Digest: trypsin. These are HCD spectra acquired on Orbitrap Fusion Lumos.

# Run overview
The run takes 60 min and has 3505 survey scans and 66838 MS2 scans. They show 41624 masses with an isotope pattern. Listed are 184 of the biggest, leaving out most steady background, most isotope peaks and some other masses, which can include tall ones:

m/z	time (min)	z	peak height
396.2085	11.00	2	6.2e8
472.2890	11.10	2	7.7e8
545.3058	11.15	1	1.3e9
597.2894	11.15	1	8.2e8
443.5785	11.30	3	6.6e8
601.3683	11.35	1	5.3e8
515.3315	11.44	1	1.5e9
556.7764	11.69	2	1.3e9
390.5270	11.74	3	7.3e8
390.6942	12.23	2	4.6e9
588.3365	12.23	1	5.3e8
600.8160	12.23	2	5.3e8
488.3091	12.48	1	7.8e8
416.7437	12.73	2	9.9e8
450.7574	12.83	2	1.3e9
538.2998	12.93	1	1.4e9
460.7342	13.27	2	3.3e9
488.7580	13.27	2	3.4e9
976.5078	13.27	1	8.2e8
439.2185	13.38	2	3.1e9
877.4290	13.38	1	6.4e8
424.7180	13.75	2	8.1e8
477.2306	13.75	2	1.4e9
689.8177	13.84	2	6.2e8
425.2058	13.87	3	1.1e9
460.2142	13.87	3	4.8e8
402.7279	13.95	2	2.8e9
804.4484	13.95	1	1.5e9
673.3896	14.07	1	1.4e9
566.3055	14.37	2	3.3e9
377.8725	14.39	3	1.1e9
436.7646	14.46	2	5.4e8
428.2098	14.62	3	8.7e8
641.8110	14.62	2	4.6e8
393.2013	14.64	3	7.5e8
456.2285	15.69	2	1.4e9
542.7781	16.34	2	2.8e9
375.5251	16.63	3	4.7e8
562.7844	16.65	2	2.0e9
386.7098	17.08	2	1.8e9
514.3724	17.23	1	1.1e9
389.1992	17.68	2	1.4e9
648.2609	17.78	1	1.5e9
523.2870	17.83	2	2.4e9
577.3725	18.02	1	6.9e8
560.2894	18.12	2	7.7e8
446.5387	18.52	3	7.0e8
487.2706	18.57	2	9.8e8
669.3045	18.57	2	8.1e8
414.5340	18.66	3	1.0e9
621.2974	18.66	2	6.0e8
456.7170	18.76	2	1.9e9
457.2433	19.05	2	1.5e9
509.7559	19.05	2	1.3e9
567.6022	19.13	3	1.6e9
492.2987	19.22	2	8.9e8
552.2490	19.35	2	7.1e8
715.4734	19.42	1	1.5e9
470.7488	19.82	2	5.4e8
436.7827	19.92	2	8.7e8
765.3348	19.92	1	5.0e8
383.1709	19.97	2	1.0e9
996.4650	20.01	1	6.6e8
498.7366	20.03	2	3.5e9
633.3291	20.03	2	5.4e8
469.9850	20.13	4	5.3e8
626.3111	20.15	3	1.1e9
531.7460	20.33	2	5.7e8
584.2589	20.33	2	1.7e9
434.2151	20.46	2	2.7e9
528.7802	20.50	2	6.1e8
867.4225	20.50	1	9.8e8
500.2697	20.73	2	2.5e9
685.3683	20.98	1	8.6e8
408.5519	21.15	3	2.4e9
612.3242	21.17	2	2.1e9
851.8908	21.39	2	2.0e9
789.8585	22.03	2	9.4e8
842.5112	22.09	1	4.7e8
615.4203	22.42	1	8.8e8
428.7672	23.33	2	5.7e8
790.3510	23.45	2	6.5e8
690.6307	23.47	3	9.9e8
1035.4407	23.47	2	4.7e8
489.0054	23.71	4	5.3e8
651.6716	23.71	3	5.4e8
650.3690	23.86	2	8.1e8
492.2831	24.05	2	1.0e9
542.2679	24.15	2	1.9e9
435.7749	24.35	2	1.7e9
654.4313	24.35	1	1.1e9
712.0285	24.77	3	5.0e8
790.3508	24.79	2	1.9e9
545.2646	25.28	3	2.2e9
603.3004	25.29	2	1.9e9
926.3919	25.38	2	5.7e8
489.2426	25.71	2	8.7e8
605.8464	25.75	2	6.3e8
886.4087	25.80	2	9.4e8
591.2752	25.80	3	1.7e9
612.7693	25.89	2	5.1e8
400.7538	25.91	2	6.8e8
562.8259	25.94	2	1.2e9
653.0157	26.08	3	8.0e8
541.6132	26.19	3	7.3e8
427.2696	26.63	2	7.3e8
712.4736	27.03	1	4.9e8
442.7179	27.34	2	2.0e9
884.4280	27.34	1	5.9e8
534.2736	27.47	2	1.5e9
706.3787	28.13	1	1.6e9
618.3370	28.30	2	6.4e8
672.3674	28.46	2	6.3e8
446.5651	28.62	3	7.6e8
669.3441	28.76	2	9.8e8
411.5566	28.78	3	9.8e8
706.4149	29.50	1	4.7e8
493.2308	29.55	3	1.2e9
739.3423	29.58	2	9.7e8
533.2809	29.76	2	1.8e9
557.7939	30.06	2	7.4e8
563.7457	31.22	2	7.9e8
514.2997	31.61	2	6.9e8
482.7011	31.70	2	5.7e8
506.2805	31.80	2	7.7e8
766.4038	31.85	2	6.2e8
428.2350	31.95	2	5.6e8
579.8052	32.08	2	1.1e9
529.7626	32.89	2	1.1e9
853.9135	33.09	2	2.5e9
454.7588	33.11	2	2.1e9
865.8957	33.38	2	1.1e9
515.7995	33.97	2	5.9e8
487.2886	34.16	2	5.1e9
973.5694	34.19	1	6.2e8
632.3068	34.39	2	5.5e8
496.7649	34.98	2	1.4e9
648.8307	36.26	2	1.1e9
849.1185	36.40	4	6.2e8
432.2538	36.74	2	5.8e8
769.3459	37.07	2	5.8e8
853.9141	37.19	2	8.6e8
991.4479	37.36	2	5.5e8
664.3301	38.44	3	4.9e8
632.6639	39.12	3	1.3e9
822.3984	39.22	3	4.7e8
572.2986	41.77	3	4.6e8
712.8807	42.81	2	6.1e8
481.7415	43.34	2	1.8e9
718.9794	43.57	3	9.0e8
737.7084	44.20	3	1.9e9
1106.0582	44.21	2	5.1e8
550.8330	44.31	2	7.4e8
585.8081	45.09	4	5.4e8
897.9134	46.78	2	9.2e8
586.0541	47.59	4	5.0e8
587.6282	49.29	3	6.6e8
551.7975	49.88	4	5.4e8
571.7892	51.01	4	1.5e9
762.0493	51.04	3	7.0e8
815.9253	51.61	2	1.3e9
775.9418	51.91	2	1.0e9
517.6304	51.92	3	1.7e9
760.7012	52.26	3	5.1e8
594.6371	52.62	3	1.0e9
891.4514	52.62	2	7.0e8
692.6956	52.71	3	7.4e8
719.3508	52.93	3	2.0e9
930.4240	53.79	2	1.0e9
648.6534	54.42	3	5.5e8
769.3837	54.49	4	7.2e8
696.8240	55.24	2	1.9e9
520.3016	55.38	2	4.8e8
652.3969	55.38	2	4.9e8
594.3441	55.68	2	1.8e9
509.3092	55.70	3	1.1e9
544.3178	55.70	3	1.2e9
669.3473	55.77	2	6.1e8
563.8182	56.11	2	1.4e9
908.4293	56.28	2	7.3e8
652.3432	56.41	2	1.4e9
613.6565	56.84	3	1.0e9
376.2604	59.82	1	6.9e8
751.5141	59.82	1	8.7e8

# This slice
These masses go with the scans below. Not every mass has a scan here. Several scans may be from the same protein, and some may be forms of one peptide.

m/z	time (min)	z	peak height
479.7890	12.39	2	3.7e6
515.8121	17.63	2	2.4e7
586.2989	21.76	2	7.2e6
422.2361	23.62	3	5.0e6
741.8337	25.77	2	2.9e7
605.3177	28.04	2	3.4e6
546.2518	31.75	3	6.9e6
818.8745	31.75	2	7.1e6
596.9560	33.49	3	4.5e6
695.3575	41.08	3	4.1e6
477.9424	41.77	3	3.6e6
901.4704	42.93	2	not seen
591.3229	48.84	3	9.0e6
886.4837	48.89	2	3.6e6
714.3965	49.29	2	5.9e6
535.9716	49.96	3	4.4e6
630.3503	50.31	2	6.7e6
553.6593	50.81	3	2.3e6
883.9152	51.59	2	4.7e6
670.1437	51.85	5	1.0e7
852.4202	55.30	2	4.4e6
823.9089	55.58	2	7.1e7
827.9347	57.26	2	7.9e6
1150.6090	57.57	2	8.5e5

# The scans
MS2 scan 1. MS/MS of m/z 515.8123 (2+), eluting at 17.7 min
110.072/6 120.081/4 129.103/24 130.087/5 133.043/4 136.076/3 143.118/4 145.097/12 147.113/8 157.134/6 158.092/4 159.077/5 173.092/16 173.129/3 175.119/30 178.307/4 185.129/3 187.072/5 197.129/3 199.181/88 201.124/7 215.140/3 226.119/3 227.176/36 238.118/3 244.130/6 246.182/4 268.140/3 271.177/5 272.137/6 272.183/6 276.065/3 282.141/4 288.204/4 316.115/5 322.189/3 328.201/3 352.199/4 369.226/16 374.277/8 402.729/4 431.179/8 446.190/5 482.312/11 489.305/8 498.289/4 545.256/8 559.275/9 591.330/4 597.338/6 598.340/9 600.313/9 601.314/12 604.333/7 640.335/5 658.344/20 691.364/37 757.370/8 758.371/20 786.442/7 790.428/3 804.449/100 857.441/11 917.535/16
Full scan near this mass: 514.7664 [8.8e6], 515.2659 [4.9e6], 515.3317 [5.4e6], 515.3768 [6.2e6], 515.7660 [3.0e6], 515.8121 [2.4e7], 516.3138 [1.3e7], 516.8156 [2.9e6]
Best hit: IILSDDKVK
Match confidence: almost certain, 99%
Close rivals: none
Peak assignments: 129.103 [y1-H2O], 130.087 [y1-NH3], 147.113 [y1], 173.129 [LS-CO internal], 199.181 [a2], 201.124 [LS internal], 227.176 [b2], 244.130 [DK internal], 246.182 [y2], 374.277 [y3], 402.729 [y7++], 431.179 [LSDD internal], 446.190 [SDDK internal], 489.305 [y4], 604.333 [y5], 691.364 [y6], 786.442 [y7-H2O], 804.449 [y7], 917.535 [y8]

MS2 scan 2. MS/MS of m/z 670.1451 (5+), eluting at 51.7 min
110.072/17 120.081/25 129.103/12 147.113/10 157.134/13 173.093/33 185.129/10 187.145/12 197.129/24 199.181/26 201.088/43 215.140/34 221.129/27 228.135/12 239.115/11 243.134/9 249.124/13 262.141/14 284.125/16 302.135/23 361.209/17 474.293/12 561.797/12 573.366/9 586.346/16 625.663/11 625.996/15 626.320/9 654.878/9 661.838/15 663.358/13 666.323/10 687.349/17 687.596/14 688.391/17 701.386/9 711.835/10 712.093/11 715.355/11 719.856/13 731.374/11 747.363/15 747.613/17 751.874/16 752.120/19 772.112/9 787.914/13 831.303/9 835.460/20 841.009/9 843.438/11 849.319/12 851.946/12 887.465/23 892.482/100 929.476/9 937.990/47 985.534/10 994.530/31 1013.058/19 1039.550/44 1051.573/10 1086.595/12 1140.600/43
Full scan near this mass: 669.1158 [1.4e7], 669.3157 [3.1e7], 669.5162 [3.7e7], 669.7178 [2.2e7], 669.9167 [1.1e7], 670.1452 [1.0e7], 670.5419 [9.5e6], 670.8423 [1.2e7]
Best hit: unassigned

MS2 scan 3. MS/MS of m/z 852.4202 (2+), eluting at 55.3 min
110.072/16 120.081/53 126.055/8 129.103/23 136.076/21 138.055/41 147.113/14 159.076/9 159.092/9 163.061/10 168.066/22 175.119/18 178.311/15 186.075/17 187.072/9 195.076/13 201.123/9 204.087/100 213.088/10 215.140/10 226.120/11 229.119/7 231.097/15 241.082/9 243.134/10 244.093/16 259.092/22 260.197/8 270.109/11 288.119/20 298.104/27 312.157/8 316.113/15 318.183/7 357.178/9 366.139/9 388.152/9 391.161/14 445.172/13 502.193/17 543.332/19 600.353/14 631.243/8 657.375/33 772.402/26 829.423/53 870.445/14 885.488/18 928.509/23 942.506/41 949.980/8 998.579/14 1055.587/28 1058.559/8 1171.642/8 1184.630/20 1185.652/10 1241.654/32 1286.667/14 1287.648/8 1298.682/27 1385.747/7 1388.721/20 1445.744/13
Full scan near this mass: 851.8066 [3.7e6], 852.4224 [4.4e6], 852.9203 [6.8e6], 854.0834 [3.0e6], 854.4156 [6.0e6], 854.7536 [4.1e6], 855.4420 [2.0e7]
Best hit: EEFGGELID[Carbamidomethyl]GGPWLK
Match confidence: more likely than not, 75%
Close rivals: none
Peak assignments: 120.081 [imm(F)], 129.103 [y1-H2O], 147.113 [y1], 159.092 [imm(W)], 231.097 [a2], 241.082 [b2-H2O], 244.093 [GGE internal], 259.092 [b2], 260.197 [y2], 357.178 [GGEL internal], 388.152 [b3-H2O], 391.161 [EFGG internal], 445.172 [b4-H2O], 502.193 [b5-H2O], 543.332 [y4], 600.353 [y5], 631.243 [b6-H2O], 657.375 [y6], 829.423 [y7], 942.506 [y8], 1055.587 [y9], 1184.630 [y10], 1241.654 [y11], 1298.682 [y12], 1445.744 [y13]

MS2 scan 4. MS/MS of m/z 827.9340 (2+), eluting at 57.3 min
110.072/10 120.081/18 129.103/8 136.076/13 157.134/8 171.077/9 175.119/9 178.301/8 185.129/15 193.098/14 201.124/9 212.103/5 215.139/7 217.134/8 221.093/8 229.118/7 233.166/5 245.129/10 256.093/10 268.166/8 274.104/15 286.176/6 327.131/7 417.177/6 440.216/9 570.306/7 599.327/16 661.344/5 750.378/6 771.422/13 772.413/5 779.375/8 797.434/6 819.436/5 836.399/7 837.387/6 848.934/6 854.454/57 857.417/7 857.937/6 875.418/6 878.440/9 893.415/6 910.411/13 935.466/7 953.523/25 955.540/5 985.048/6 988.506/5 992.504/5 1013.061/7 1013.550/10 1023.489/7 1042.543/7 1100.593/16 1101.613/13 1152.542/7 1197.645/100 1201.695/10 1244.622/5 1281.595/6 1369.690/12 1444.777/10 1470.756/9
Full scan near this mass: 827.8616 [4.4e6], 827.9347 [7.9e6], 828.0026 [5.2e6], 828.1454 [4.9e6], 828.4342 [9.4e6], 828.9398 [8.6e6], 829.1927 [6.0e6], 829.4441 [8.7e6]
Best hit: IATD[Carbamidomethyl]PFVGNLTFFR
Match confidence: highly likely, 90%
Close rivals: none
Peak assignments: 120.081 [imm(F)], 157.134 [a2], 175.119 [y1], 185.129 [b2], 215.139 [LT internal], 217.134 [PF-CO internal], 245.129 [PF internal], 256.093 [TD[Carbamidomethyl]-H2O internal], 268.166 [b3-H2O], 274.104 [TD[Carbamidomethyl] internal], 286.176 [b3], 417.177 [D[Carbamidomethyl]PF internal], 440.216 [b4-H2O], 570.306 [y4], 599.327 [y10++], 797.434 [y6], 854.454 [y7], 953.523 [y8], 1100.593 [y9], 1197.645 [y10], 1369.690 [y11]

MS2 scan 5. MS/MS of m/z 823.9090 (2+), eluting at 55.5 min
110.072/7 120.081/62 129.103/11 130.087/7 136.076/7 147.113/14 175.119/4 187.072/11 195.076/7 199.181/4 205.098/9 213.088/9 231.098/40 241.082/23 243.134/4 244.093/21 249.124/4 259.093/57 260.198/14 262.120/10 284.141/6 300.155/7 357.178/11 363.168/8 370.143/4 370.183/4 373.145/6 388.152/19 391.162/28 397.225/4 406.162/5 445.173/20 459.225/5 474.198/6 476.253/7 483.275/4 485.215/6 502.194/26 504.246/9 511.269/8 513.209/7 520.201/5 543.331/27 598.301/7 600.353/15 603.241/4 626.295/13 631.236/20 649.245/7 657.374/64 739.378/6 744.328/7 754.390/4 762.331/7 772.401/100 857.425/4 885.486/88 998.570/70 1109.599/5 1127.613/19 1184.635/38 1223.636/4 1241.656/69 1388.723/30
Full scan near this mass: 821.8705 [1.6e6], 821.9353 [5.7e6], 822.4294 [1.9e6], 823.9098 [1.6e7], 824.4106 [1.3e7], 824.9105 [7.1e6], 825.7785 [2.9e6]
Best hit: EEFGGELIDGGPWLK
Match confidence: almost certain, 99%
Close rivals: none
Peak assignments: 120.081 [imm(F)], 129.103 [y1-H2O], 130.087 [y1-NH3], 147.113 [y1], 187.072 [GE internal], 205.098 [FG internal], 231.098 [a2], 241.082 [b2-H2O], 243.134 [EL internal], 244.093 [GGE internal], 259.093 [b2], 260.198 [y2], 262.120 [FGG internal], 284.141 [PW internal], 300.155 [GEL internal], 357.178 [GGEL internal], 388.152 [b3-H2O], 391.162 [EFGG internal], 397.225 [PWL internal], 406.162 [b3], 445.173 [b4-H2O], 502.194 [b5-H2O], 520.201 [b5], 543.331 [y4], 600.353 [y5], 631.236 [b6-H2O], 649.245 [b6], 657.374 [y6], 744.328 [b7-H2O], 754.390 [y7-H2O], 762.331 [b7], 772.401 [y7], 885.486 [y8], 998.570 [y9], 1109.599 [y10-H2O], 1127.613 [y10], 1184.635 [y11], 1223.636 [y12-H2O], 1241.656 [y12], 1388.723 [y13]

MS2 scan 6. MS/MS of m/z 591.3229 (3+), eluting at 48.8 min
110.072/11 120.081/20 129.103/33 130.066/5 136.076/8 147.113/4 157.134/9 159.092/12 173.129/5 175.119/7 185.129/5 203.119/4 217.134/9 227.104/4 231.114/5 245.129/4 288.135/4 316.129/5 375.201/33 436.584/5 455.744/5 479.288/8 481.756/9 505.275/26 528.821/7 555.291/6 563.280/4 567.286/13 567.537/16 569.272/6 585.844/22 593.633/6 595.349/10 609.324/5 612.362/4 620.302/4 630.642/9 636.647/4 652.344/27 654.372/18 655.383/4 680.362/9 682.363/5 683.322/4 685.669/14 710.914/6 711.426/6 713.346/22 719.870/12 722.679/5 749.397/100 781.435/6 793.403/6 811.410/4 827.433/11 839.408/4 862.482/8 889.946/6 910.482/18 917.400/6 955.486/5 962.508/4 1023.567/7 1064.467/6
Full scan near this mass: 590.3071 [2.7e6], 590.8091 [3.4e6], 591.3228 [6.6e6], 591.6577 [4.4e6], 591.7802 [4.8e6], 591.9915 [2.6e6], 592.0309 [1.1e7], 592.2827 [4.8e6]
Best hit: VKNPGVWELPFGTTAR
Match confidence: highly likely, 90%
Close rivals: none
Peak assignments: 120.081 [imm(F)], 159.092 [imm(W)], 175.119 [y1], 217.134 [PF-CO internal], 245.129 [PF internal], 288.135 [WE-CO internal], 316.129 [WE internal], 375.201 [y7++], 455.744 [b8++], 505.275 [y5], 569.272 [PGVWE internal], 652.344 [y6], 682.363 [PGVWEL internal], 749.397 [y7], 781.435 [b7], 862.482 [y8], 910.482 [b8], 1023.567 [b9]

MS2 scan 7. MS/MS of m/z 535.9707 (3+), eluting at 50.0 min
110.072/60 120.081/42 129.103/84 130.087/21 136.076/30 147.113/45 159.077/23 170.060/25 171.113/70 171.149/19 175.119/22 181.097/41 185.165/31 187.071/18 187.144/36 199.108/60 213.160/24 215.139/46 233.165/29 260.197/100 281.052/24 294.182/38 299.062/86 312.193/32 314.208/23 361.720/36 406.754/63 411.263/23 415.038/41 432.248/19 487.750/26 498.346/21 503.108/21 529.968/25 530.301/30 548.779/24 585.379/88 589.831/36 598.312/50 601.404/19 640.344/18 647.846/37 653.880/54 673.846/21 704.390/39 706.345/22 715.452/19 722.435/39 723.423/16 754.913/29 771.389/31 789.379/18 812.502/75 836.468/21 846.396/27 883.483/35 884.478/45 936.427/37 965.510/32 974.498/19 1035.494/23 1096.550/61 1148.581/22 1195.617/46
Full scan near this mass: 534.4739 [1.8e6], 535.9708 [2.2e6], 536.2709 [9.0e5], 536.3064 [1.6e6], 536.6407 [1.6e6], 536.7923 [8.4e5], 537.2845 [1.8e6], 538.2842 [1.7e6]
Best hit: DALKDEVLHSLLPR
Match confidence: almost certain, 99%
Close rivals: none
Peak assignments: 110.072 [imm(H)], 159.077 [a2], 175.119 [y1], 187.071 [b2], 314.208 [SLL internal], 361.720 [y6++], 411.263 [SLLP internal], 498.346 [y4], 529.968 [p-H2O+++], 530.301 [p-NH3+++], 585.379 [y5], 589.831 [y10++], 653.880 [y11++], 722.435 [y6], 771.389 [b7], 884.478 [b8]

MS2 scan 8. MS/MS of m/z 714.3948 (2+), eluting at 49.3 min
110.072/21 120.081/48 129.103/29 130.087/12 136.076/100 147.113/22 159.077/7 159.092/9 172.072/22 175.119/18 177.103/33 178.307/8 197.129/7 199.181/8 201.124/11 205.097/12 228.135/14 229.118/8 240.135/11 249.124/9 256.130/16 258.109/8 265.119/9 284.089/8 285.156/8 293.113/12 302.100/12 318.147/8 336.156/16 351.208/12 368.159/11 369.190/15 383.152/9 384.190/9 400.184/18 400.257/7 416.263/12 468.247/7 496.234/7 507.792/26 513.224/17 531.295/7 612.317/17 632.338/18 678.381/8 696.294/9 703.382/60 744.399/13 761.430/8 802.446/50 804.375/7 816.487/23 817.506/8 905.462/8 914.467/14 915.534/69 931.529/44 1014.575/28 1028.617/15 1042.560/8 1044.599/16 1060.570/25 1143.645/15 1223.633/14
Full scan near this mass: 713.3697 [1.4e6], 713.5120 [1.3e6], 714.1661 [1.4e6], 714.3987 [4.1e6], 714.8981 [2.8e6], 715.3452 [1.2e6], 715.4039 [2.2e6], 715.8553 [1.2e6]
Best hit: GNLDILVATDVAAR
Match confidence: almost certain, 99%
Close rivals: none
Peak assignments: 172.072 [b2], 175.119 [y1], 285.156 [b3], 383.152 [b4-NH3], 400.184 [b4], 416.263 [y4], 496.234 [b5-NH3], 531.295 [y5], 632.338 [y6], 703.382 [y7], 802.446 [y8], 915.534 [y9], 1028.617 [y10], 1143.645 [y11]

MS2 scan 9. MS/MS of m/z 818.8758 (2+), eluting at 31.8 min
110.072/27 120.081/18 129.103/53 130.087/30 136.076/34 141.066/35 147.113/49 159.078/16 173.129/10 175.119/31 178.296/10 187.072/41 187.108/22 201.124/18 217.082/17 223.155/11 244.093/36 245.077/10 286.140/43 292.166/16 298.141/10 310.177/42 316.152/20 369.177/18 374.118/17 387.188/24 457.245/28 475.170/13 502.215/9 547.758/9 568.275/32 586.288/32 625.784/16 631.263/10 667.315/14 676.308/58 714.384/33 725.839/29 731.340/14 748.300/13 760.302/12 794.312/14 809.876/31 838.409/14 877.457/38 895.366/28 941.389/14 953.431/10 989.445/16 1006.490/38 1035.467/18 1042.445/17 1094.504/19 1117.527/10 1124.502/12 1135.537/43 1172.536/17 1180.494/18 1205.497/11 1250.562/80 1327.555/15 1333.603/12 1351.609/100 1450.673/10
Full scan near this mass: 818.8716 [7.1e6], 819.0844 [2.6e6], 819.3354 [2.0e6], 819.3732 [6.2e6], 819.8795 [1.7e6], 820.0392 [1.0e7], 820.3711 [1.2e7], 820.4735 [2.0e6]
Best hit: ADVTDEEYKEFYK
Match confidence: almost certain, 99%
Close rivals: none
Peak assignments: 120.081 [imm(F)], 129.103 [y1-H2O], 130.087 [y1-NH3], 136.076 [imm(Y)], 147.113 [y1], 159.078 [a2], 173.129 [VT-CO internal], 187.072 [b2], 201.124 [VT internal], 217.082 [TD internal], 245.077 [DE internal], 286.140 [b3], 292.166 [y2-H2O], 298.141 [DVT-H2O internal], 310.177 [y2], 316.152 [DVT internal], 369.177 [b4-H2O], 374.118 [DEE internal], 387.188 [b4], 457.245 [y3], 475.170 [TDEE internal], 502.215 [b5], 568.275 [y8++], 586.288 [y4], 625.784 [y9++], 631.263 [b6], 676.308 [y10++], 714.384 [y5], 725.839 [y11++], 760.302 [b7], 809.876 [p-H2O++], 1006.490 [y7], 1117.527 [y8-H2O], 1135.537 [y8], 1180.494 [b10], 1250.562 [y9], 1333.603 [y10-H2O], 1351.609 [y10], 1450.673 [y11]

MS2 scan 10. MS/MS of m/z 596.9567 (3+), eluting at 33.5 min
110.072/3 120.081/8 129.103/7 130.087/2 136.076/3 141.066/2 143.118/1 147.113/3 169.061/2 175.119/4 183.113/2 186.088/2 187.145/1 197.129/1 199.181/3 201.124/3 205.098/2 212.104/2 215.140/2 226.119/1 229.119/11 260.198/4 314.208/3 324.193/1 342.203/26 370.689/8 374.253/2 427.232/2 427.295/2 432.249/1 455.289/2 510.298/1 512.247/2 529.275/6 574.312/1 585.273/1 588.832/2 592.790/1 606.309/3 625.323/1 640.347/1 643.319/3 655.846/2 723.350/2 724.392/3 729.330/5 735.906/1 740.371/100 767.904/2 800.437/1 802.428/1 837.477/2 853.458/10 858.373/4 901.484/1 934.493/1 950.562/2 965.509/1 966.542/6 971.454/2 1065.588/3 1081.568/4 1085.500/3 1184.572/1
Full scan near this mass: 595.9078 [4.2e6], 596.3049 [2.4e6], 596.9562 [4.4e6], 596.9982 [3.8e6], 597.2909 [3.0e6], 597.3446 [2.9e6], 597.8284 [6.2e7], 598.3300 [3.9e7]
Best hit: FGEGTIVNLEGSGEHSR
Match confidence: highly likely, 90%
Close rivals: none
Peak assignments: 110.072 [imm(H)], 120.081 [imm(F)], 175.119 [y1], 205.098 [b2], 585.273 [y5], 592.790 [y11++], 729.330 [y7], 858.373 [y8], 971.454 [y9], 1085.500 [y10], 1184.572 [y11]
Likely interfering peptide: IDIIPNPQER (2+), giving 229.119 [b2], 342.203 [b3], 455.289 [b4], 529.275 [y4], 643.319 [y5], 740.371 [y6], 853.458 [y7], 966.542 [y8], 1081.568 [y9]

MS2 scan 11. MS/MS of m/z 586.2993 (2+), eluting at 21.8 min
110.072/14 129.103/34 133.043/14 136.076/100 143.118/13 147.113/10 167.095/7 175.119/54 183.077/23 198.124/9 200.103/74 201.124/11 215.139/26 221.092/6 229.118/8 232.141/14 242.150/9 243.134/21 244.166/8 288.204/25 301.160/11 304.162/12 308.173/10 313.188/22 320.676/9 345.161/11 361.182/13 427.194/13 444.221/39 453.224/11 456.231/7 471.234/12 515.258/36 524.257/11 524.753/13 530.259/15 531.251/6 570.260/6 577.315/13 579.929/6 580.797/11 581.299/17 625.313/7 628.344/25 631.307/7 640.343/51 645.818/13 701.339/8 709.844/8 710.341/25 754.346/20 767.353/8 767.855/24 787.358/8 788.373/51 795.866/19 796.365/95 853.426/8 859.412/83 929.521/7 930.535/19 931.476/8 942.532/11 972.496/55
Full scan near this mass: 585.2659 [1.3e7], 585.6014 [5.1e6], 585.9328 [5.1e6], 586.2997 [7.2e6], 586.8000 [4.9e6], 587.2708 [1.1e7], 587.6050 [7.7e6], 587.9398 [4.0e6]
Best hit: AQIAC[Carbamidomethyl]LAPD[Carbamidomethyl]R
Match confidence: more likely than not, 70%
Close rivals: none
Peak assignments: 133.043 [imm(C(cam))], 175.119 [y1], 183.077 [b2-NH3], 200.103 [b2], 313.188 [b3], 345.161 [IAC[Carbamidomethyl] internal], 427.194 [y3-NH3], 444.221 [y3], 515.258 [y4], 628.344 [y5], 788.373 [y6], 859.412 [y7], 972.496 [y8]

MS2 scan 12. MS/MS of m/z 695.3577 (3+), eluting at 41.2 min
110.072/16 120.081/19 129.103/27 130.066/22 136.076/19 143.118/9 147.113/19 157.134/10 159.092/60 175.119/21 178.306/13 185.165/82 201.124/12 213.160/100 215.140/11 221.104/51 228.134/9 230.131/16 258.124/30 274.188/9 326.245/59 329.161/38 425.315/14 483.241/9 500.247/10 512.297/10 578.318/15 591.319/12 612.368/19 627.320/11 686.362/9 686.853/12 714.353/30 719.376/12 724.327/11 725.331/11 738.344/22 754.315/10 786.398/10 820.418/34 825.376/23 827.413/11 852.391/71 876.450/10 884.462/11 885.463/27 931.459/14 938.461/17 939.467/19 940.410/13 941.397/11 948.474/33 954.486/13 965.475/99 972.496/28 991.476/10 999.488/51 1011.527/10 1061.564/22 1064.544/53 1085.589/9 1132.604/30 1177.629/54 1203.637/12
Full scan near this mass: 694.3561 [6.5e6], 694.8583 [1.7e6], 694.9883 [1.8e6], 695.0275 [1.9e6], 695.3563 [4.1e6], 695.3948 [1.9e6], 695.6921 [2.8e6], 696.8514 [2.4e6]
Best hit: RIWGVTGDSLN[Deamidated]GLSDSLHR
Match confidence: almost certain, 98%
Close rivals: none
Peak assignments: 110.072 [imm(H)], 159.092 [imm(W)], 175.119 [y1], 500.247 [y9++], 512.297 [y4], 612.368 [b5], 627.320 [y5], 714.353 [y6], 786.398 [y15++], 884.462 [y8], 885.463 [b8], 954.486 [b9-H2O], 972.496 [b9], 999.488 [y9], 1085.589 [b10]

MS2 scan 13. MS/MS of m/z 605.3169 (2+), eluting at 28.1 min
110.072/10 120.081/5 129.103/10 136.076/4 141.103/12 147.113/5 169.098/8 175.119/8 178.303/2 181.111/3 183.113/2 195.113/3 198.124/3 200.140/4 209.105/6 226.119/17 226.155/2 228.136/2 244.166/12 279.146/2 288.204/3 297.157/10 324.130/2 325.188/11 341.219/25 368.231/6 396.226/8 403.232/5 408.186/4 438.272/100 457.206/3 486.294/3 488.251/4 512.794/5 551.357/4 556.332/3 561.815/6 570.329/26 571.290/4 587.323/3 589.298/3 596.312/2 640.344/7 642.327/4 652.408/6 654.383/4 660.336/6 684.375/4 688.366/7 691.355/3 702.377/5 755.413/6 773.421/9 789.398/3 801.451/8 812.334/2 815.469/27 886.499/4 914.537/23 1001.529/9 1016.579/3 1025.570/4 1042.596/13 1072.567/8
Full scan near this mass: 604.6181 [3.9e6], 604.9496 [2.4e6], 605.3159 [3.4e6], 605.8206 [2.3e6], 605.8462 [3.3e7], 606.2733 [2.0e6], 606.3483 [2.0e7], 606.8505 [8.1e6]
Best hit: HADLLAADLDR
Match confidence: almost certain, 99%
Close rivals: none
Peak assignments: 110.072 [imm(H)], 175.119 [y1], 181.111 [a2], 209.105 [b2], 324.130 [b3], 403.232 [y3], 571.290 [y5-H2O], 589.298 [y5], 596.312 [p-H2O++], 642.327 [y6-H2O], 660.336 [y6], 755.413 [y7-H2O], 773.421 [y7], 789.398 [b8-H2O], 886.499 [y8], 1001.529 [y9], 1072.567 [y10]
Likely interfering peptide: APQVYTIPPPK (2+), giving 147.113 [y1], 169.098 [b2], 244.166 [y2], 297.157 [b3], 341.219 [y3], 396.226 [b4], 438.272 [y4], 551.357 [y5], 652.408 [y6], 815.469 [y7], 914.537 [y8], 1042.596 [y9]

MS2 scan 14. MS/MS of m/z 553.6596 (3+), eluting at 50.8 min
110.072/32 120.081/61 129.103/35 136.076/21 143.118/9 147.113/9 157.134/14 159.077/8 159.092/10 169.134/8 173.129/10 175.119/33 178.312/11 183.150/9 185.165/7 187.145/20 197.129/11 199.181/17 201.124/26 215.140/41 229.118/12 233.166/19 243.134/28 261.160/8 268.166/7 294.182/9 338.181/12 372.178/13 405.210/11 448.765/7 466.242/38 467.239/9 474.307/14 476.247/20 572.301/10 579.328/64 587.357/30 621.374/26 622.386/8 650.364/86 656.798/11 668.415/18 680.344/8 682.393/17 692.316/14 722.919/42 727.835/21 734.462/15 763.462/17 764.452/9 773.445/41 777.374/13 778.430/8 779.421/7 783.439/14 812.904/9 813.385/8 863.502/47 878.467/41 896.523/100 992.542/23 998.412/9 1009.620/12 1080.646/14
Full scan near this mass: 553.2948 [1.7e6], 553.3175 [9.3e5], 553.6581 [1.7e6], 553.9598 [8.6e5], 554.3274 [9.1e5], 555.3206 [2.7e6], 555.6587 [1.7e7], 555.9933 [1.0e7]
Best hit: LTSRPILDIALQYR
Match confidence: almost certain, 99%
Close rivals: none
Peak assignments: 136.076 [imm(Y)], 175.119 [y1], 187.145 [a2], 197.129 [b2-H2O], 201.124 [LD-CO internal], 215.140 [b2], 229.118 [LD internal], 338.181 [y2], 448.765 [b8++], 466.242 [y3], 579.328 [y4], 650.364 [y5], 668.415 [b6], 722.919 [y12++], 773.445 [y13++], 878.467 [y7], 896.523 [b8], 1080.646 [b10]

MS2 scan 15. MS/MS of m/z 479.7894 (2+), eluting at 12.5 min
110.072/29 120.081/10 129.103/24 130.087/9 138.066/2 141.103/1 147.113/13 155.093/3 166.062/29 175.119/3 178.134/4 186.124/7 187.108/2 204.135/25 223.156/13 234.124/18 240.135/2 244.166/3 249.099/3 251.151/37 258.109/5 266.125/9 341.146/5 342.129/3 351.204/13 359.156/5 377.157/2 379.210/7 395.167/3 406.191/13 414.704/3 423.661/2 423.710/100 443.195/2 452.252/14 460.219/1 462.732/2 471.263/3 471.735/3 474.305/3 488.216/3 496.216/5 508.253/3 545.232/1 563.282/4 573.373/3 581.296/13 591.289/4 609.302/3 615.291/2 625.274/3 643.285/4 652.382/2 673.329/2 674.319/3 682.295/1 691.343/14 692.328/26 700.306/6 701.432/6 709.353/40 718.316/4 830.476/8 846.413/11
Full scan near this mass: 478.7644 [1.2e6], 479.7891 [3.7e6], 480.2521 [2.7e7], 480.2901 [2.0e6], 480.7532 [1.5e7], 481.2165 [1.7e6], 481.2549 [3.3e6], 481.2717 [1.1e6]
Best hit: KEQVLVSR
Match confidence: highly likely, 90%
Close rivals: none
Peak assignments: 175.119 [y1], 240.135 [b2-H2O], 474.305 [y4], 573.373 [y5], 701.432 [y6], 830.476 [y7]

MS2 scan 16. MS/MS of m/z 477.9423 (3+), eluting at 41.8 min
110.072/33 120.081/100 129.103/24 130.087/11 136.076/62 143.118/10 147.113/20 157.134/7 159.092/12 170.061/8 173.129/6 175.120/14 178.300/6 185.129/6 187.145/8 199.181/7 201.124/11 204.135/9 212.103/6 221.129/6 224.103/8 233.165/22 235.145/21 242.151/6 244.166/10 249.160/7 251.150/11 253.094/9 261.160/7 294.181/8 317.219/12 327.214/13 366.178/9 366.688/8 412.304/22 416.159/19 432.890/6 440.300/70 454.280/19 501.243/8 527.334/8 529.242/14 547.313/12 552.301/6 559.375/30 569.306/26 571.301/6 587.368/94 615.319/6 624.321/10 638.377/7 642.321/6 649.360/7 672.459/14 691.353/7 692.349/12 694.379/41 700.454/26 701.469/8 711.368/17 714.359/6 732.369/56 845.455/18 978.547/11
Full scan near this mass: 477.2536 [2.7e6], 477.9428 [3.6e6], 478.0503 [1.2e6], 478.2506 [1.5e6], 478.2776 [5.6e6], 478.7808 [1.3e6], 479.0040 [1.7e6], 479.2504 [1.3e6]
Best hit: RIGLFLYDHLGK
Match confidence: almost certain, 99%
Close rivals: none
Peak assignments: 110.072 [imm(H)], 120.081 [imm(F)], 129.103 [y1-H2O], 130.087 [y1-NH3], 136.076 [imm(Y)], 147.113 [y1], 204.135 [y2], 233.165 [LF-CO internal], 251.150 [HL internal], 253.094 [DH internal], 261.160 [LF internal], 317.219 [y3], 327.214 [b3], 366.178 [DHL internal], 366.688 [y6++], 412.304 [a4], 416.159 [YDH internal], 440.300 [b4], 454.280 [y4], 529.242 [LYDH internal], 559.375 [a5], 569.306 [y5], 587.368 [b5], 672.459 [a6], 700.454 [b6], 714.359 [y6-H2O], 732.369 [y6], 845.455 [y7], 978.547 [b8]

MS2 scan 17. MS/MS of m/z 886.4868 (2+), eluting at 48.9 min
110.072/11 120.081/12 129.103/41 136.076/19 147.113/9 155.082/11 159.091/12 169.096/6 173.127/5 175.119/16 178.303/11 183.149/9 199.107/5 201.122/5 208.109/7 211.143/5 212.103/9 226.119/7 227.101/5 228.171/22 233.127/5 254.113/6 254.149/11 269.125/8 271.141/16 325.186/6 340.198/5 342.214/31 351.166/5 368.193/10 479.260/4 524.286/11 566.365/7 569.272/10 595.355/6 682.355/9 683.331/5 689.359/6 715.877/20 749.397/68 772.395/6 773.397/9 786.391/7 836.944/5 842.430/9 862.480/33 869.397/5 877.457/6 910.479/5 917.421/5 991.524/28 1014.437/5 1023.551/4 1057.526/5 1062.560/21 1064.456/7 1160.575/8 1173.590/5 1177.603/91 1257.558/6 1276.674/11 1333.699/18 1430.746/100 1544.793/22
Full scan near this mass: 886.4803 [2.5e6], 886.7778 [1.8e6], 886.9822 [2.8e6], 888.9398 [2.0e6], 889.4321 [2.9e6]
Same neutral mass as scan 6, in a different charge state and at about the same time. Shared peaks include scan 6's b8, y1, y7 and y8.
Best hit: VKNPGVWELPFGTTAR
Match confidence: highly likely, 90%
Close rivals: none
Peak assignments: 120.081 [imm(F)], 155.082 [PG internal], 159.091 [imm(W)], 175.119 [y1], 211.143 [b2-NH3], 212.103 [NP internal], 228.171 [b2], 254.149 [PGV internal], 269.125 [NPG internal], 325.186 [b3-NH3], 340.198 [KNP internal], 342.214 [b3], 368.193 [NPGV internal], 479.260 [b5-NH3], 569.272 [PGVWE internal], 595.355 [b6], 682.355 [PGVWEL internal], 715.877 [y13++], 749.397 [y7], 836.944 [y15++], 862.480 [y8], 910.479 [b8], 991.524 [y9], 1160.575 [y10-NH3], 1177.603 [y10], 1276.674 [y11], 1333.699 [y12], 1430.746 [y13], 1544.793 [y14]

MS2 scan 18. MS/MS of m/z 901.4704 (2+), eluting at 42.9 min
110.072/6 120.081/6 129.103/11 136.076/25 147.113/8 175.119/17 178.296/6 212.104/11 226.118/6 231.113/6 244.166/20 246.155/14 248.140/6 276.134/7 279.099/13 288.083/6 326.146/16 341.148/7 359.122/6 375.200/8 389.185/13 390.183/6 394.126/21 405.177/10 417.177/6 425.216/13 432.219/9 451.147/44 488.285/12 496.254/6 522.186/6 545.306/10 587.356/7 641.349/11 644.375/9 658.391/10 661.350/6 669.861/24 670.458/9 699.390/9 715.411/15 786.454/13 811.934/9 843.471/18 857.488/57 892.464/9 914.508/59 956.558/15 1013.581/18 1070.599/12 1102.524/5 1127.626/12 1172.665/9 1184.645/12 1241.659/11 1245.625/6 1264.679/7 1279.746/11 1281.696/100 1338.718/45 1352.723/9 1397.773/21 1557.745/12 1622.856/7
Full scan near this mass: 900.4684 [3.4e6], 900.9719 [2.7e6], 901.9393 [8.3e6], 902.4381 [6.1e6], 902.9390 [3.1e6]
Best hit: QFEPQDATTNPSLILK
Match confidence: highly likely, 90%
Close rivals: none
Peak assignments: 120.081 [imm(F)], 129.103 [y1-H2O], 147.113 [y1], 248.140 [a2], 276.134 [b2], 405.177 [b3], 670.458 [y6], 699.390 [y13++], 892.464 [p-H2O++], 1172.665 [y11], 1397.773 [y13]

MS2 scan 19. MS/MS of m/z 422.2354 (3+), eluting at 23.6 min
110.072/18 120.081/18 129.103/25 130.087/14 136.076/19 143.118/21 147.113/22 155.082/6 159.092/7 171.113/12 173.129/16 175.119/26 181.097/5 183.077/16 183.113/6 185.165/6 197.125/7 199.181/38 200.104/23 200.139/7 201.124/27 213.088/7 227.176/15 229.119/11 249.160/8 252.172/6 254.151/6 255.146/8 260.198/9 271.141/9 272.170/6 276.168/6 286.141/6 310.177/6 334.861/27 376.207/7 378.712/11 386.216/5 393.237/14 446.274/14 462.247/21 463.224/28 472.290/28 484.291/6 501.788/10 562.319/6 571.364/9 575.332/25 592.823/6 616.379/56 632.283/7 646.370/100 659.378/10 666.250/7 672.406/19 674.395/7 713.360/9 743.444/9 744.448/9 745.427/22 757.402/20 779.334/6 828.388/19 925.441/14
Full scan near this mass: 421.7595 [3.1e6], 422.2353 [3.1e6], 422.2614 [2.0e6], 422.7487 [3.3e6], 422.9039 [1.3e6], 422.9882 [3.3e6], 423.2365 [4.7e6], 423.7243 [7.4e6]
Best hit: IILPDNDSHLK
Match confidence: almost certain, 99%
Close rivals: none
Peak assignments: 110.072 [imm(H)], 129.103 [y1-H2O], 130.087 [y1-NH3], 147.113 [y1], 199.181 [a2], 227.176 [b2], 260.198 [y2], 463.224 [y8++], 484.291 [y4], 713.360 [y6], 828.388 [y7], 925.441 [y8]

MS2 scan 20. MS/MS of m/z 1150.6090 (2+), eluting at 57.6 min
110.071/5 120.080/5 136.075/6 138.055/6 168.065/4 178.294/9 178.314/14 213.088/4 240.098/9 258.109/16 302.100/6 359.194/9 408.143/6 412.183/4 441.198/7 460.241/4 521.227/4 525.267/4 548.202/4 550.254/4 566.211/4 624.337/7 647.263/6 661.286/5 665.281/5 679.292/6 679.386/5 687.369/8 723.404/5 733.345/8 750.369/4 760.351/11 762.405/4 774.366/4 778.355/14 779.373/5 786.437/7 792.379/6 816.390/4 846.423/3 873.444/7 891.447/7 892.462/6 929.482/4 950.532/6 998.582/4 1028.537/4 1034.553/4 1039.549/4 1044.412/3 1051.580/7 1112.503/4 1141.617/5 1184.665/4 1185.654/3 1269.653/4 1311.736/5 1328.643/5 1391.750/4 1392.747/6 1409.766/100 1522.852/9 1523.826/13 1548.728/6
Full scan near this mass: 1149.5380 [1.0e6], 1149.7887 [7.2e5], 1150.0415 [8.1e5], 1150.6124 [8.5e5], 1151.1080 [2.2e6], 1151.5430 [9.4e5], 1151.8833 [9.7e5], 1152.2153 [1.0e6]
Best hit: VGTYEDLIPQADLVVNLTPDK
Match confidence: almost certain, 99%
Close rivals: none
Peak assignments: 136.075 [imm(Y)], 213.088 [PD internal], 359.194 [y3], 408.143 [YED internal], 412.183 [PQAD internal], 460.241 [y4], 521.227 [YEDL internal], 525.267 [PQADL internal], 550.254 [b5], 624.337 [PQADLV internal], 647.263 [b6-H2O], 665.281 [b6], 687.369 [y6], 750.369 [a7], 760.351 [b7-H2O], 778.355 [b7], 786.437 [y7], 873.444 [b8-H2O], 891.447 [b8], 998.582 [y9], 1184.665 [y11], 1391.750 [y13-H2O], 1392.747 [y13-NH3], 1409.766 [y13], 1522.852 [y14]

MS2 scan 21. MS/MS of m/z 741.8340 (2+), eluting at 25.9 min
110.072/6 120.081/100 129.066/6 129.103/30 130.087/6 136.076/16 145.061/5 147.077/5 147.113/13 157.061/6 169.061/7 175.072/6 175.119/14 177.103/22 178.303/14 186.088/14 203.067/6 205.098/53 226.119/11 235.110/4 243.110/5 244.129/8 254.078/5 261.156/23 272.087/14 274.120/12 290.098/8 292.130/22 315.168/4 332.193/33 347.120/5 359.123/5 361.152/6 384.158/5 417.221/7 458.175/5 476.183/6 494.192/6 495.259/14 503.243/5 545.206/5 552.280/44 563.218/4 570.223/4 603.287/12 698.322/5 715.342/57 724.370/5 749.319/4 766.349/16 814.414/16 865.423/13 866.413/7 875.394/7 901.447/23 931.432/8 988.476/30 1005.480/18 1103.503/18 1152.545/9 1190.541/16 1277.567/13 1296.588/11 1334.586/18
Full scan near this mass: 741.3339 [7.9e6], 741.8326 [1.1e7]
Best hit: FGSSNSSTYGYANK
Match confidence: almost certain, 99%
Close rivals: none
Peak assignments: 120.081 [imm(F)], 129.103 [y1-H2O], 130.087 [y1-NH3], 136.076 [imm(Y)], 145.061 [GS internal], 147.077 [SS-CO internal], 147.113 [y1], 157.061 [SS-H2O internal], 175.072 [SS internal], 177.103 [a2], 186.088 [AN internal], 205.098 [b2], 235.110 [YA internal], 244.129 [y2-NH3], 261.156 [y2], 274.120 [b3-H2O], 292.130 [b3], 315.168 [y3-NH3], 332.193 [y3], 361.152 [b4-H2O], 384.158 [YGY internal], 476.183 [b5-NH3], 495.259 [y4], 552.280 [y5], 698.322 [y6-NH3], 715.342 [y6]

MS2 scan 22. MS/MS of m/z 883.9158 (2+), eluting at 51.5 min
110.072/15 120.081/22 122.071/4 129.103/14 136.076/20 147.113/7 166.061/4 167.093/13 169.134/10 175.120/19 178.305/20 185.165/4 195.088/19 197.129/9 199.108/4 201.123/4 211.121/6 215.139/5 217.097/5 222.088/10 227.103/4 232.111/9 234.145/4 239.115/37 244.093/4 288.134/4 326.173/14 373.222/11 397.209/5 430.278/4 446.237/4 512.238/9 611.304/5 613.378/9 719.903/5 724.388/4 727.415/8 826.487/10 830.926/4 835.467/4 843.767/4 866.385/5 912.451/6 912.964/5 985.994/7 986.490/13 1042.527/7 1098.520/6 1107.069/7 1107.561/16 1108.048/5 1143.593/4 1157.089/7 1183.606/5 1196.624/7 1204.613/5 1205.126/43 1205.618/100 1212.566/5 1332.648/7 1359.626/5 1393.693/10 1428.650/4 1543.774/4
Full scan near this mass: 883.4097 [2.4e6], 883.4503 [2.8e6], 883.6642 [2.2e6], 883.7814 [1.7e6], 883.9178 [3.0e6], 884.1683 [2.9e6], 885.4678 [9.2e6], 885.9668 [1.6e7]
Best hit: FSATFNDQMLVDYSK isolated at M+1
Match confidence: almost certain, 99%
Close rivals: none
Peak assignments: 120.081 [imm(F)], 129.103 [y1-H2O], 136.076 [imm(Y)], 147.113 [y1], 217.097 [b2-H2O], 234.145 [y2], 288.134 [b3-H2O], 397.209 [y3], 512.238 [y4], 611.304 [y5], 724.388 [y6], 1098.520 [y9], 1212.566 [y10], 1359.626 [y11]

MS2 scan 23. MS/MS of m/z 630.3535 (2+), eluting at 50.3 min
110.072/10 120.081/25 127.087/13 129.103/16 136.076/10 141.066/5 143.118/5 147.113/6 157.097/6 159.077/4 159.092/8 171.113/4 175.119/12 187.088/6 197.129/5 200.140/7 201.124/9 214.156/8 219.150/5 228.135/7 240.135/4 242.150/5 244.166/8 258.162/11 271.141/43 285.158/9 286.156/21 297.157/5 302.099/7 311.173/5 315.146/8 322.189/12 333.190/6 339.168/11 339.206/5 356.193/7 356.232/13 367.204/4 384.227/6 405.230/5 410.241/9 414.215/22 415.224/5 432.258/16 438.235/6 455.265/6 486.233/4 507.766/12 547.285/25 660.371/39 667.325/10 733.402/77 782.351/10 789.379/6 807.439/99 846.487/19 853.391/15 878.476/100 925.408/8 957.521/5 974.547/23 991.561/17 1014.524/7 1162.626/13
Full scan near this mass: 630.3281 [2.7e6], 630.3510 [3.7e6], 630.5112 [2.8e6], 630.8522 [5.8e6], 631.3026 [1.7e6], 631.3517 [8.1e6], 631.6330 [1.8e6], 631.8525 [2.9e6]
Best hit: VWQLPAAVYGR
Match confidence: highly likely, 90%
Close rivals: none
Peak assignments: 136.076 [imm(Y)], 159.092 [imm(W)], 175.119 [y1], 240.135 [PAA internal], 242.150 [AAV internal], 258.162 [a2], 286.156 [b2], 339.206 [QLP internal], 367.204 [y7++], 410.241 [QLPA internal], 414.215 [b3], 733.402 [y7], 846.487 [y8], 957.521 [y9-NH3], 974.547 [y9]
Likely interfering peptide: VGNLAFLDVTGR (2+), giving 157.097 [b2], 271.141 [b3], 333.190 [y3], 384.227 [b4], 432.258 [y4], 455.265 [b5], 547.285 [y5], 660.371 [y6], 807.439 [y7], 878.476 [y8], 991.561 [y9], 1162.626 [y11]

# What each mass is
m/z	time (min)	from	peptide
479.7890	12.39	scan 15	KEQVLVSR
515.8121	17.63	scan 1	IILSDDKVK
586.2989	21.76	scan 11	AQIAC[Carbamidomethyl]LAPD[Carbamidomethyl]R (uncertain)
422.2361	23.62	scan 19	IILPDNDSHLK
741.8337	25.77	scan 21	FGSSNSSTYGYANK
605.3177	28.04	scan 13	HADLLAADLDR
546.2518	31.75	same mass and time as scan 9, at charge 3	ADVTDEEYKEFYK
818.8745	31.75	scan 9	ADVTDEEYKEFYK
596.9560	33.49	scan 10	FGEGTIVNLEGSGEHSR
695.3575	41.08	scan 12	RIWGVTGDSLN[Deamidated]GLSDSLHR
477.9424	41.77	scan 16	RIGLFLYDHLGK
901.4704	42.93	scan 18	QFEPQDATTNPSLILK
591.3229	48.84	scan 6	VKNPGVWELPFGTTAR
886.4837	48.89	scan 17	VKNPGVWELPFGTTAR
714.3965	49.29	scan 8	GNLDILVATDVAAR
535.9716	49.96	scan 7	DALKDEVLHSLLPR
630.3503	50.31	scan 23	VWQLPAAVYGR
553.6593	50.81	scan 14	LTSRPILDIALQYR
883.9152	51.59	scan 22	FSATFNDQMLVDYSK isolated at M+1
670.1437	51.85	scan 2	no label
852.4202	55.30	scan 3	EEFGGELID[Carbamidomethyl]GGPWLK (uncertain)
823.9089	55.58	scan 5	EEFGGELIDGGPWLK
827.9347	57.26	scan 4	IATD[Carbamidomethyl]PFVGNLTFFR
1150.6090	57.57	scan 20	VGTYEDLIPQADLVVNLTPDK